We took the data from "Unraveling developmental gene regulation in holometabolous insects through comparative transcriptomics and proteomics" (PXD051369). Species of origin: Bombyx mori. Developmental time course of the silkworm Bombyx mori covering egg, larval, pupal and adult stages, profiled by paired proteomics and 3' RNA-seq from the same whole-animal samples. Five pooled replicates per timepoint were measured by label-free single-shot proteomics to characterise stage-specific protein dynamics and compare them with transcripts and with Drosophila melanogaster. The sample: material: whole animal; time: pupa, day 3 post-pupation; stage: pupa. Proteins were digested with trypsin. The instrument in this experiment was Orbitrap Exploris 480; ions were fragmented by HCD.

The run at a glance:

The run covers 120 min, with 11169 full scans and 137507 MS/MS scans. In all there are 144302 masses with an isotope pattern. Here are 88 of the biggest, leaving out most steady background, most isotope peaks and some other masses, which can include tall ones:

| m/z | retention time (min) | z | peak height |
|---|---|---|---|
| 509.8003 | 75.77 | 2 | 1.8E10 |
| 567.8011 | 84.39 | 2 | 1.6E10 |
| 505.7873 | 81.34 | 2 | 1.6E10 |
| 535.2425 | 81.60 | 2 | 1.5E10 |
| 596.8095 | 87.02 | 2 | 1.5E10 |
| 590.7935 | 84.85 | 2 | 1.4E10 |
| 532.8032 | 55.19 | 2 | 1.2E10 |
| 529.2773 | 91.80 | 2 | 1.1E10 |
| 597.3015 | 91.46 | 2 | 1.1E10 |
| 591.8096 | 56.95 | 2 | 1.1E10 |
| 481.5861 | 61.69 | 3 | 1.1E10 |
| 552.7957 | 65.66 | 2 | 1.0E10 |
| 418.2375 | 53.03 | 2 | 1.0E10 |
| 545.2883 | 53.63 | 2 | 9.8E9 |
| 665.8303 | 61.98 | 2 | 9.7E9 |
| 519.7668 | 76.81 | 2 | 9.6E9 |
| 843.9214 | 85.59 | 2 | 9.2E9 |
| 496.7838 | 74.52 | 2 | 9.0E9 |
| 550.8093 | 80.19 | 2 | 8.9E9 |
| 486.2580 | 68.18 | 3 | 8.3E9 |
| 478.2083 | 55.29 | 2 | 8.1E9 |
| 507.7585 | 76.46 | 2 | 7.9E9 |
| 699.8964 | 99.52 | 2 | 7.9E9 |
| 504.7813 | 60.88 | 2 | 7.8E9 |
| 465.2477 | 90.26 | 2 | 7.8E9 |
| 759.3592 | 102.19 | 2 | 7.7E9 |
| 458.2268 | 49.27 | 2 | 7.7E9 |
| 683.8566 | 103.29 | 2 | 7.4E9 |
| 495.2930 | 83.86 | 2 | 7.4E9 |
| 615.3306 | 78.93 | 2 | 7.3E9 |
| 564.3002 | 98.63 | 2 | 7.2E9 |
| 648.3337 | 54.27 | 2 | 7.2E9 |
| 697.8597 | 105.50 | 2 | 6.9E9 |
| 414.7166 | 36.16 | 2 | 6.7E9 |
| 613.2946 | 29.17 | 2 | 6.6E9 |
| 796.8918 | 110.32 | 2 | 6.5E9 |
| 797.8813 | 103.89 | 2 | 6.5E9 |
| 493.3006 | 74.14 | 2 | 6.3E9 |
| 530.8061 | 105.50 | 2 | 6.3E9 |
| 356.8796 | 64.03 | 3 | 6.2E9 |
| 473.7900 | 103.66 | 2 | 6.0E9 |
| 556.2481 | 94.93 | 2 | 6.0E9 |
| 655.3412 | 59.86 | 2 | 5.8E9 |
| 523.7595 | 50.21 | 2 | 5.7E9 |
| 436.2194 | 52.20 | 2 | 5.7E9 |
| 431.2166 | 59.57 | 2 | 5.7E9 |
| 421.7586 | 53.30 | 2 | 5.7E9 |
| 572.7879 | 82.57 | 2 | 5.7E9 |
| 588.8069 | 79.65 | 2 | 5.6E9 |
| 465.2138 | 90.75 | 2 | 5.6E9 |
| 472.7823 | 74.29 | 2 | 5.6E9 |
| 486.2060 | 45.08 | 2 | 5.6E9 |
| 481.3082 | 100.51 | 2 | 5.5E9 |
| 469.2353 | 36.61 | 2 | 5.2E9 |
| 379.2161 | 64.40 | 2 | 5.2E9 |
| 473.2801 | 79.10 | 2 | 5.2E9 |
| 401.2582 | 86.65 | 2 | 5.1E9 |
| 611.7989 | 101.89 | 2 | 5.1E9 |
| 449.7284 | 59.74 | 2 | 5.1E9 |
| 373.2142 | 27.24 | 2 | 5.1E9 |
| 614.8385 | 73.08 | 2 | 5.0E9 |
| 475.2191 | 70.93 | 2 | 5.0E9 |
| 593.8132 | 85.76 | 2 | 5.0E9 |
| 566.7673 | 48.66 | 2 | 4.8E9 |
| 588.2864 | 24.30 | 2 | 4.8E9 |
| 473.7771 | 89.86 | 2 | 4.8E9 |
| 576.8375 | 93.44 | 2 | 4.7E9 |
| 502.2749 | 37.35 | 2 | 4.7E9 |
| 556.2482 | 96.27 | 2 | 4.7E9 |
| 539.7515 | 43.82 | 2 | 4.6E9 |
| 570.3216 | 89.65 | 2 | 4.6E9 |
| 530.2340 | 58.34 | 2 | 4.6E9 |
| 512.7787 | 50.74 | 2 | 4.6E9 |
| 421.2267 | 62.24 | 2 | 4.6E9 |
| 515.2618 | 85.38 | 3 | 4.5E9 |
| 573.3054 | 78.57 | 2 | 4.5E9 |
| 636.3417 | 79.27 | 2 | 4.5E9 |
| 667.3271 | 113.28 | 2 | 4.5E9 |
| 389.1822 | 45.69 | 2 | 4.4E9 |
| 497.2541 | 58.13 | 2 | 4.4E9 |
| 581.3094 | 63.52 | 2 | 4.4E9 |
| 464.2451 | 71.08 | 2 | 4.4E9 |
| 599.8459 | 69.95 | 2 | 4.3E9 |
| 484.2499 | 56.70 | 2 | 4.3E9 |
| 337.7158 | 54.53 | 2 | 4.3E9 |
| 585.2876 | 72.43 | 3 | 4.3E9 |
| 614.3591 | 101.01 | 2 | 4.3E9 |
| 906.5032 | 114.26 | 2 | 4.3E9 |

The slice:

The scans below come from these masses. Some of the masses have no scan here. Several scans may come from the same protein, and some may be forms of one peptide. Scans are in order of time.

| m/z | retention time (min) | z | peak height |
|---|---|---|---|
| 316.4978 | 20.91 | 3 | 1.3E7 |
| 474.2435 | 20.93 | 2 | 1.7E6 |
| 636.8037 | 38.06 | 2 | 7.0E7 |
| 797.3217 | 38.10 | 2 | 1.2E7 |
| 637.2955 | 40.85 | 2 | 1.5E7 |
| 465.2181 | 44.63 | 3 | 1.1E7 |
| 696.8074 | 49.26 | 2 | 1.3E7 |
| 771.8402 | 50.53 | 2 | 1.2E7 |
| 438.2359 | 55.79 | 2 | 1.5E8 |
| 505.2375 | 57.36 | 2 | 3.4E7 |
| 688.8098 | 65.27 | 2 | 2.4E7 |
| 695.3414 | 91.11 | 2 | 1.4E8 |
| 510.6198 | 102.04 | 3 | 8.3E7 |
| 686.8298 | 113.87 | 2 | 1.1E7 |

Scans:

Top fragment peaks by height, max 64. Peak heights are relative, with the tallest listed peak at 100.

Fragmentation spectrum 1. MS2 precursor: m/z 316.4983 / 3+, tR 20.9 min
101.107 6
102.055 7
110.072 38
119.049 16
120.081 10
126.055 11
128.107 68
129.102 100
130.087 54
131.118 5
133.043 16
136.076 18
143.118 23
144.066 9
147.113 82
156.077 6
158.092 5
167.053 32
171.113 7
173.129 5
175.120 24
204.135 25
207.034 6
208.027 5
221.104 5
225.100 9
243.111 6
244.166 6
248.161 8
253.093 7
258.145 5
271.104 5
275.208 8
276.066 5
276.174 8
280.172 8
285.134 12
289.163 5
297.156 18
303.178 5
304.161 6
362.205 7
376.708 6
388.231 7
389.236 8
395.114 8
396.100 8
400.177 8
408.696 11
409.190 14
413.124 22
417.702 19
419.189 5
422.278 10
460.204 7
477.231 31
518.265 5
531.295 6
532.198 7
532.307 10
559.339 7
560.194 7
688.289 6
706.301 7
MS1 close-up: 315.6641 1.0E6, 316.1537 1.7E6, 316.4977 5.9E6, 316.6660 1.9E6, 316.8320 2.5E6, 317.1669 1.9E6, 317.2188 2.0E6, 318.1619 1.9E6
Peaks accounted for: 101.107 is immonium K, 110.072 is immonium H, 120.081 is immonium F, 129.102 is y1-H2O, 130.087 is y1-NH3, 133.043 is immonium C(cam), 147.113 is y1, 275.208 is y2, 280.172 is y4 2+, 408.696 is y6-H2O 2+, 409.190 is y6-NH3 2+, 413.124 is internal-C(cam)DH, 417.702 is y6 2+, 422.278 is y3, 559.339 is y4, 560.194 is internal-C(cam)DHF
First choice: LC(cam)DHFKK (90%)

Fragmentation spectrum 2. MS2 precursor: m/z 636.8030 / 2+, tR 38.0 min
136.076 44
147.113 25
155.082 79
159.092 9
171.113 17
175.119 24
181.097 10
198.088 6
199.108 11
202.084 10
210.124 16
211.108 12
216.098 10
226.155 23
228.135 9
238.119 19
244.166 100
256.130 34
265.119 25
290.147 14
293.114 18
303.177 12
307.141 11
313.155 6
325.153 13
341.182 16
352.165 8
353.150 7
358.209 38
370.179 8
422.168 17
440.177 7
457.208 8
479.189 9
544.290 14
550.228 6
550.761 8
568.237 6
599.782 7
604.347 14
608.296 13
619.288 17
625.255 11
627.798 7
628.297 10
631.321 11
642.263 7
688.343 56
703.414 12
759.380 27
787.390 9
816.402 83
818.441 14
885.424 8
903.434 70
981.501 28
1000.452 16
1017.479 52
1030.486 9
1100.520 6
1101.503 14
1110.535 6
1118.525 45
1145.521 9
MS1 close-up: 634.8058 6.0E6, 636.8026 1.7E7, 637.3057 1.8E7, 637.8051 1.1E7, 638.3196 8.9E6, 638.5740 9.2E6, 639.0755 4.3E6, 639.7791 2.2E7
Peaks accounted for: 147.113 is y1, 155.082 is b2, 159.092 is immonium W, 171.113 is internal-PT-CO, 181.097 is internal-PT-H2O, 198.088 is internal-TN-H2O, 199.108 is internal-PT, 202.084 is internal-NS, 216.098 is internal-TN, 226.155 is y2-H2O, 228.135 is a3, 238.119 is b3-H2O, 244.166 is y2, 256.130 is b3, 341.182 is y3-NH3, 352.165 is b4-H2O, 353.150 is b4-NH3, 358.209 is y3, 440.177 is b5-NH3, 457.208 is b5, 544.290 is y4, 550.761 is y11-H2O 2+, 568.237 is b7-NH3, 599.782 is y12-NH3 2+, 608.296 is y12 2+, 625.255 is b8-NH3, 627.798 is precursor-H2O 2+, 628.297 is precursor-NH3 2+, 631.321 is y5, 688.343 is y6, 759.380 is y7, 816.402 is y8, 885.424 is y9-H2O, 903.434 is y9, 1000.452 is y10-NH3, 1017.479 is y10, 1100.520 is y11-H2O, 1101.503 is y11-NH3, 1118.525 is y11
First choice: GPTNSGAGSWNPK (99%)

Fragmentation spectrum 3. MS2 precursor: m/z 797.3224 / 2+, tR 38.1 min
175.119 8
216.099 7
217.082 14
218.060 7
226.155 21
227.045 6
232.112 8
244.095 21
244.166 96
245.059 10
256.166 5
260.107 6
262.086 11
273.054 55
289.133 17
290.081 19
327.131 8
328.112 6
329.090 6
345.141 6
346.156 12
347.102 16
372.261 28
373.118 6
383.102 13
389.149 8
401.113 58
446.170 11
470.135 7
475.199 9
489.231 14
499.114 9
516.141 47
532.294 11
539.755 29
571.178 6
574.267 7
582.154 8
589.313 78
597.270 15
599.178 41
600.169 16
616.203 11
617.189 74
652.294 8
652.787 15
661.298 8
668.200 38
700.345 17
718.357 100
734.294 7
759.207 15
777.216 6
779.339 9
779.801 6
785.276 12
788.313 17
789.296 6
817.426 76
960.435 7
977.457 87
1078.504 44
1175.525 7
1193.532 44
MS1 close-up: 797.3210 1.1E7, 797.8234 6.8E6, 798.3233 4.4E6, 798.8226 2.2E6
Peaks accounted for: 217.082 is internal-DT, 218.060 is internal-GC(cam), 226.155 is y2-H2O, 232.112 is internal-C(cam)V-CO, 244.166 is y2, 260.107 is internal-C(cam)V, 262.086 is a2, 289.133 is internal-C(cam)K, 290.081 is b2, 328.112 is internal-Q(-nh3)DT, 329.090 is internal-EGC(cam)-H2O, 346.156 is internal-GC(cam)K, 347.102 is internal-EGC(cam), 372.261 is y3, 373.118 is a3, 383.102 is b3-H2O, 389.149 is internal-C(cam)VE, 401.113 is b3, 446.170 is internal-C(cam)VEG, 475.199 is internal-EGC(cam)K, 489.231 is y8 2+, 499.114 is b4-NH3, 516.141 is b4, 532.294 is y4, 539.755 is y9 2+, 589.313 is y5, 597.270 is y10 2+, 599.178 is b5-H2O, 617.189 is b5, 652.787 is y11 2+, 700.345 is y6-H2O, 718.357 is y6, 759.207 is b6-H2O, 777.216 is b6, 788.313 is precursor-H2O 2+, 817.426 is y7, 960.435 is y8-NH3, 977.457 is y8, 1078.504 is y9, 1175.525 is y10-H2O, 1193.532 is y10
First choice: C(cam)EQ(-nh3)DTC(cam)VEGC(cam)KPK (75%) / another sequence or form (25%)

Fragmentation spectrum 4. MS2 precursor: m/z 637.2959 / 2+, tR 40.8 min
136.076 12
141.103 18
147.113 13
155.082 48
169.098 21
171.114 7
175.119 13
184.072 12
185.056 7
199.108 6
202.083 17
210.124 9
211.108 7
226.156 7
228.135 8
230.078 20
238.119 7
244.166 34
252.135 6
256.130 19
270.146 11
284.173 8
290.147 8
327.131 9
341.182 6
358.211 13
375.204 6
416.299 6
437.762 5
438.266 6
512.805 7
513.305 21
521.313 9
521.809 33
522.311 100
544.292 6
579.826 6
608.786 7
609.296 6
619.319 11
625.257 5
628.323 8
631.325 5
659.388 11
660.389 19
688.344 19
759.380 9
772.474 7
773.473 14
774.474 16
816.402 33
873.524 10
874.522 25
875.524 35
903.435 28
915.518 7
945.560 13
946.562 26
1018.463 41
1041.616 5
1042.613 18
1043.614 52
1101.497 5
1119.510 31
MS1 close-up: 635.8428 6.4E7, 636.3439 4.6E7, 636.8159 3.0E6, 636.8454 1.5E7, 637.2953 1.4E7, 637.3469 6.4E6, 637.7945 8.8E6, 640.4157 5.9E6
Relative to scan 2, the neutral mass is about 0.99 Da heavier. Shared peaks include scan 2's y2, y3, y4, y5, y6, y7, y8 and y9. Moved by the same mass, divided by the ion's charge: that scan's y10 to 1018.463, y11 to 1119.510, y12 2+ to 608.786.
Peaks accounted for: 147.113 is y1, 155.082 is b2, 226.156 is y2-H2O, 228.135 is a3, 238.119 is b3-H2O, 244.166 is y2, 256.130 is b3, 341.182 is y3-NH3, 358.211 is y3, 544.292 is y4, 608.786 is y12 2+, 625.257 is b8-H2O, 631.325 is y5, 688.344 is y6, 759.380 is y7, 816.402 is y8, 903.435 is y9, 1018.463 is y10, 1101.497 is y11-H2O, 1119.510 is y11
First choice: GPTN(deam)SGAGSWNPK (99%)

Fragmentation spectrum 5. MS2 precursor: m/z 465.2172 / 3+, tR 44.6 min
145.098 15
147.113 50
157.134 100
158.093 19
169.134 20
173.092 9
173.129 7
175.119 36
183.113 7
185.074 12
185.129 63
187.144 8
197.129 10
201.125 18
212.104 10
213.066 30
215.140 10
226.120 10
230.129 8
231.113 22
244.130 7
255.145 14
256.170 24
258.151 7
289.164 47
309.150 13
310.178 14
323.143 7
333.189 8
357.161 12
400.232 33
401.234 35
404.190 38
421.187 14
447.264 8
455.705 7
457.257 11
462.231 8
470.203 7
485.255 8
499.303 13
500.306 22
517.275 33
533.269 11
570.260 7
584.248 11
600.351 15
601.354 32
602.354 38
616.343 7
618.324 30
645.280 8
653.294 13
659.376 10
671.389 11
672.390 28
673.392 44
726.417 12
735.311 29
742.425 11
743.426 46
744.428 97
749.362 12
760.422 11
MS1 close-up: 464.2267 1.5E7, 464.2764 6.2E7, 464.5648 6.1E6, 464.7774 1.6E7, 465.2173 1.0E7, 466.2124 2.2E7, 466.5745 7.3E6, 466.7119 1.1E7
Peaks accounted for: 158.093 is y1-NH3, 175.119 is y1, 289.164 is y3, 323.143 is b5 2+, 404.190 is y4, 457.257 is a4, 485.255 is b4, 517.275 is y5, 618.324 is y6, 645.280 is b5, 749.362 is y7
First choice: C(cam)KPVC(cam)MTLDGGR (99%)
Further peaks fit a co-eluting peptide: ALAATVGAPR [z=2] - 185.129 is b2, 400.232 is y4, 499.303 is y5, 600.351 is y6, 671.389 is y7, 742.425 is y8

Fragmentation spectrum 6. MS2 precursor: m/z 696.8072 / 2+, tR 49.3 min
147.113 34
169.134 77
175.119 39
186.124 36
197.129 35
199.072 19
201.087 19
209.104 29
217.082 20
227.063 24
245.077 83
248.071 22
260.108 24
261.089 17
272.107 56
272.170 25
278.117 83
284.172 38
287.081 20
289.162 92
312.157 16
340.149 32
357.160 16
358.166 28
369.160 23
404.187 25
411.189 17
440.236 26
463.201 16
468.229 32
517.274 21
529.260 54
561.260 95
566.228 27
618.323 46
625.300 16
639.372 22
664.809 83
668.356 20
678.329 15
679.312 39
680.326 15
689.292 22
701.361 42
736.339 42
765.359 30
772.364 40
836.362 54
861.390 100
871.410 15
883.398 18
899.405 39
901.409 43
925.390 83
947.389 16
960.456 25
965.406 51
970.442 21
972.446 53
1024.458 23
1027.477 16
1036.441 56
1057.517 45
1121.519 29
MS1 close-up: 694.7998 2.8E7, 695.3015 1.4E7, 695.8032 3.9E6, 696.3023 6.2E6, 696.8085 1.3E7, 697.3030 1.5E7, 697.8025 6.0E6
Against scan 5, the neutral mass is about 1.03 Da lighter. The peaks in common include that scan's y1, y3, y4, y5 and y6.
Peaks accounted for: 175.119 is y1, 272.107 is b2, 289.162 is y3, 357.160 is internal-PVC(cam), 369.160 is b3, 404.187 is y4, 440.236 is a4, 463.201 is y8 2+, 468.229 is b4, 517.274 is y5, 529.260 is y10-CH4SO 2+, 561.260 is y10 2+, 618.323 is y6, 664.809 is precursor-CH4SO 2+, 701.361 is y7-CH4SO, 765.359 is y7, 861.390 is y8-CH4SO, 925.390 is y8, 960.456 is y9-CH4SO, 1024.458 is y9, 1057.517 is y10-CH4SO, 1121.519 is y10
First choice: C(pyrocam)KPVC(cam)M(ox)TLDGGR (75%) / another sequence or form (25%)

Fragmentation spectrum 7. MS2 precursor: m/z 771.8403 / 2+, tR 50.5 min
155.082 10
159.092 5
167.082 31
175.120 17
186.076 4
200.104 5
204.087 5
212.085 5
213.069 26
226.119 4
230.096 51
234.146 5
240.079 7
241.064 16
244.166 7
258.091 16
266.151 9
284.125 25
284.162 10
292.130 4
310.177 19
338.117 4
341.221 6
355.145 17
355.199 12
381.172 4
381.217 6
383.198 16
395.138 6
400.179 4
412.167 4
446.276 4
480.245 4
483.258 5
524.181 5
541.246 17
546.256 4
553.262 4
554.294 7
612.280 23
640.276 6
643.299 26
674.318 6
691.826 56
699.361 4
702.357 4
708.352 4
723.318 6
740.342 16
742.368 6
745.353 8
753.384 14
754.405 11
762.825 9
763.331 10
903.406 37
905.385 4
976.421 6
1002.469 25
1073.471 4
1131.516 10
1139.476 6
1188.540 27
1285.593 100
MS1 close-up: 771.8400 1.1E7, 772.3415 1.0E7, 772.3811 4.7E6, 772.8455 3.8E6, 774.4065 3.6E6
Peaks accounted for: 155.082 is internal-PG, 200.104 is internal-QA, 230.096 is a2, 240.079 is b2-H2O, 258.091 is b2, 284.125 is internal-PGE, 292.130 is internal-YQ, 310.177 is y2, 355.145 is b3, 381.217 is y3, 395.138 is internal-C(cam)AY, 412.167 is b4, 480.245 is internal-PPGEV, 541.246 is y4, 546.256 is internal-PGEVY, 612.280 is y5, 640.276 is b6, 643.299 is y11 2+, 674.318 is internal-PGEVYQ, 691.826 is y12 2+, 723.318 is y6-NH3, 740.342 is y6, 763.331 is precursor-NH3 2+, 903.406 is y7, 1002.469 is y8, 1131.516 is y9, 1188.540 is y10, 1285.593 is y11
First choice: C(cam)PPGEVYQAC(cam)AYK (99%)

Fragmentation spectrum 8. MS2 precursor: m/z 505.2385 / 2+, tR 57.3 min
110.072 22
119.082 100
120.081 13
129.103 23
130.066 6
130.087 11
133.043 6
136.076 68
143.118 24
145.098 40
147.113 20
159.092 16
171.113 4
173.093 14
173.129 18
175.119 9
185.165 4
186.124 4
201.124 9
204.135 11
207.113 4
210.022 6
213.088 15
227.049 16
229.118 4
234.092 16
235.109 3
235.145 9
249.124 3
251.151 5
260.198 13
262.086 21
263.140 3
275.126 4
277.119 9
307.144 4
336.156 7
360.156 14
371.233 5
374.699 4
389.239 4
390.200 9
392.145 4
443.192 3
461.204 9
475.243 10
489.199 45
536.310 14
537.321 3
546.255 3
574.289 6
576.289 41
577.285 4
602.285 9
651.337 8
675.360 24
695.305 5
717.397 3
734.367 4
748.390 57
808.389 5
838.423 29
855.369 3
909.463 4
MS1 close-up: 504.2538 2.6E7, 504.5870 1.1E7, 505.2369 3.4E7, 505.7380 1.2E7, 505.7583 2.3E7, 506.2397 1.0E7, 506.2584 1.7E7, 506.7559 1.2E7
Peaks accounted for: 120.081 is immonium F, 129.103 is y1-H2O, 130.087 is y1-NH3, 133.043 is immonium C(cam), 147.113 is y1, 234.092 is a2, 260.198 is y2, 262.086 is b2, 360.156 is internal-PDF, 371.233 is y3-H2O, 374.699 is y6 2+, 389.239 is y3, 390.200 is internal-FEI, 392.145 is internal-DFE, 489.199 is internal-PDFE, 536.310 is y4, 602.285 is internal-PDFEI, 651.337 is y5, 748.390 is y6
First choice: TC(cam)PDFEIK (99%)
Further peaks fit a co-eluting peptide: TAYVTGWGR [z=2] - 173.093 is b2, 175.119 is y1, 336.156 is b3, 475.243 is y4, 576.289 is y5, 675.360 is y6, 838.423 is y7, 909.463 is y8

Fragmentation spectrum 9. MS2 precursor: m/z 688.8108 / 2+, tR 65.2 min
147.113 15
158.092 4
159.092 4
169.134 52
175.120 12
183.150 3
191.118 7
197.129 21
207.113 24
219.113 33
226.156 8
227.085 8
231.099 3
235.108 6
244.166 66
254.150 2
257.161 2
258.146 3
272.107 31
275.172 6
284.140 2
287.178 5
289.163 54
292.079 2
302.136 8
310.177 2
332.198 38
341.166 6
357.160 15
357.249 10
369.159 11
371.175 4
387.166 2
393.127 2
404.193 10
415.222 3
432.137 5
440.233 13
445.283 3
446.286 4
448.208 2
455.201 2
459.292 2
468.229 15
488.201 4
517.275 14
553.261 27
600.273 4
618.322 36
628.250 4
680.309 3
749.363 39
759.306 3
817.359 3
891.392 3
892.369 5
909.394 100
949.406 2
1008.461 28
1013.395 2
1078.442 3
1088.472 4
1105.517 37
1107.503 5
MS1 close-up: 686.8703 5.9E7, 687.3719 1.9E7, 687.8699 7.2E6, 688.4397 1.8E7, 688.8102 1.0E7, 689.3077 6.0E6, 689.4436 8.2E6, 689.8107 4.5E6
Against scan 5, this peptide measures about 17.02 Da lighter. Recurring here: scan 5's y1, y3, y4, y5, y6 and y7. Moved by the same mass: that scan's b4 to 468.229.
Peaks accounted for: 158.092 is y1-NH3, 169.134 is internal-PV-CO, 175.120 is y1, 197.129 is internal-PV, 226.156 is internal-KP, 272.107 is b2, 289.163 is y3, 292.079 is internal-C(cam)M, 341.166 is a3, 357.160 is internal-PVC(cam), 369.159 is b3, 387.166 is y4-NH3, 393.127 is internal-C(cam)MT, 404.193 is y4, 440.233 is a4, 455.201 is y8 2+, 468.229 is b4, 488.201 is internal-PVC(cam)M, 517.275 is y5, 553.261 is y10 2+, 618.322 is y6, 749.363 is y7, 759.306 is b6, 891.392 is y8-H2O, 892.369 is y8-NH3, 909.394 is y8, 1008.461 is y9, 1105.517 is y10
First choice: C(pyrocam)KPVC(cam)MTLDGGR (75%) / another sequence or form (25%)

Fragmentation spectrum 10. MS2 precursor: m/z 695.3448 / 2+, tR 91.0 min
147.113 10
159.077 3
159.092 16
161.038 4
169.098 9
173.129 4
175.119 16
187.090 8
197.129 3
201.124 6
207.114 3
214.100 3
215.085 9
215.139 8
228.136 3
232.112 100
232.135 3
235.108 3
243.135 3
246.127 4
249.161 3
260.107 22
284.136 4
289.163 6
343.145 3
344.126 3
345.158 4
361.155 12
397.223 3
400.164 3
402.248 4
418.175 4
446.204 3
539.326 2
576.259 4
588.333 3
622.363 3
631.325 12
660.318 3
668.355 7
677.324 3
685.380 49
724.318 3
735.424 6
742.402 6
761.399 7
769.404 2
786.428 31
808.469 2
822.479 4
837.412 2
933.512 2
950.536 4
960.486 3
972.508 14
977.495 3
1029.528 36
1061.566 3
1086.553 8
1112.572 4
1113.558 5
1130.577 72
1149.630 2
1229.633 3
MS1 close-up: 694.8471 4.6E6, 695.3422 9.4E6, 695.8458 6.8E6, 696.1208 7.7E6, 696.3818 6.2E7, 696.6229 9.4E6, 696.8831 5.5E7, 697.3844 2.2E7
Peaks accounted for: 159.077 is internal-TG, 159.092 is immonium W, 173.129 is internal-VT-CO, 175.119 is y1, 201.124 is internal-VT, 228.136 is internal-IN, 232.112 is a2, 260.107 is b2, 289.163 is y2, 343.145 is b3-H2O, 345.158 is internal-TGW, 361.155 is b3, 397.223 is internal-PWI, 400.164 is b4-H2O, 402.248 is y3, 418.175 is b4, 446.204 is internal-TGWT, 588.333 is y4, 668.355 is y5-NH3, 685.380 is y5, 769.404 is y6-NH3, 786.428 is y6, 972.508 is y7, 1029.528 is y8, 1112.572 is y9-H2O, 1113.558 is y9-NH3, 1130.577 is y9
First choice: C(cam)VTGWTPWINR (99%)

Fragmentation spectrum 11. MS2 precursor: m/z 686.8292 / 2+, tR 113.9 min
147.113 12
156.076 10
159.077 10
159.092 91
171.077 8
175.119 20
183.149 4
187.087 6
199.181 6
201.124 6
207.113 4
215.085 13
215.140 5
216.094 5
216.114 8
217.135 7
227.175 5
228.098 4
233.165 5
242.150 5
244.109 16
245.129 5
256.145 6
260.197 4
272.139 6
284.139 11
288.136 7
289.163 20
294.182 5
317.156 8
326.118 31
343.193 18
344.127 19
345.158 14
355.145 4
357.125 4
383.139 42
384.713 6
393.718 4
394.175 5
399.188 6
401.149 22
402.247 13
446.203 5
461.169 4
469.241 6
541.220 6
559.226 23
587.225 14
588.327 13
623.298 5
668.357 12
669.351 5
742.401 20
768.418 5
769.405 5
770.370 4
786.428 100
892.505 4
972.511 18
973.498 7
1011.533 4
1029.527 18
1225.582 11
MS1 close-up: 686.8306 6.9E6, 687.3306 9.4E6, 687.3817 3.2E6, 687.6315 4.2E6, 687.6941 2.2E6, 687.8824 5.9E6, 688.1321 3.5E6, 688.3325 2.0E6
Compared with scan 10, the neutral mass is about 17.03 Da lighter. Recurring here: scan 10's y1, y2, y3, y4, y6, y7 and y8. Moved by the same mass: scan 10's b3 to 344.127, b4 to 401.149.
Peaks accounted for: 159.077 is internal-TG, 159.092 is immonium W, 175.119 is y1, 201.124 is internal-VT, 215.085 is a2, 216.114 is internal-GW-CO, 244.109 is internal-GW, 256.145 is internal-PW-CO, 272.139 is y2-NH3, 284.139 is internal-PW, 288.136 is internal-WT, 289.163 is y2, 326.118 is b3-H2O, 343.193 is y5 2+, 344.127 is b3, 345.158 is internal-TGW, 383.139 is b4-H2O, 384.713 is y6-H2O 2+, 393.718 is y6 2+, 401.149 is b4, 402.247 is y3, 446.203 is internal-TGWT, 587.225 is b5, 588.327 is y4, 668.357 is y5-NH3, 768.418 is y6-H2O, 769.405 is y6-NH3, 786.428 is y6, 972.511 is y7, 1029.527 is y8
First choice: C(pyrocam)VTGWTPWINR (70%) / another sequence or form (30%)

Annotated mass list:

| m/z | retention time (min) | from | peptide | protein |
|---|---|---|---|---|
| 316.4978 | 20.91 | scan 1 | LC(cam)DHFKK | Hemocytin (P98092) |
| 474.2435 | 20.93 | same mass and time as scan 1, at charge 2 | LC(cam)DHFKK | Hemocytin (P98092) |
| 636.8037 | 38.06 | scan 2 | GPTNSGAGSWNPK | Hemocytin (P98092) |
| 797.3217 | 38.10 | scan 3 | C(cam)EQ(-nh3)DTC(cam)VEGC(cam)KPK (uncertain) | Hemocytin (P98092), if the peptide is right |
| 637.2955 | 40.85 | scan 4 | GPTN(deam)SGAGSWNPK | Hemocytin (P98092) |
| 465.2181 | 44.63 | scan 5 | C(cam)KPVC(cam)MTLDGGR | Hemocytin (P98092) |
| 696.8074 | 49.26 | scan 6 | C(pyrocam)KPVC(cam)M(ox)TLDGGR (uncertain) | Hemocytin (P98092), if the peptide is right |
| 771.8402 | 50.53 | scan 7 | C(cam)PPGEVYQAC(cam)AYK | Hemocytin (P98092) |
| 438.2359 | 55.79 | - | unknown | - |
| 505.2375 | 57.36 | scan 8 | TC(cam)PDFEIK | Hemocytin (P98092) |
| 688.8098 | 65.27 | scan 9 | C(pyrocam)KPVC(cam)MTLDGGR (uncertain) | Hemocytin (P98092), if the peptide is right |
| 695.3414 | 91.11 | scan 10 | C(cam)VTGWTPWINR | Hemocytin (P98092) |
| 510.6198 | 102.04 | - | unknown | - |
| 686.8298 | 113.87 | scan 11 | C(pyrocam)VTGWTPWINR (uncertain) | Hemocytin (P98092), if the peptide is right |

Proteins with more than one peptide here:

- Scans 1, 2, 4, 5, 7, 8 and 10: 6 peptides of Hemocytin (P98092). These scans cover residues 576-587, 644-654, 726-733, 770-782, 786-792 and 980-992 of its 3133 residues. Scans 3, 6, 9 and 11 may belong here too.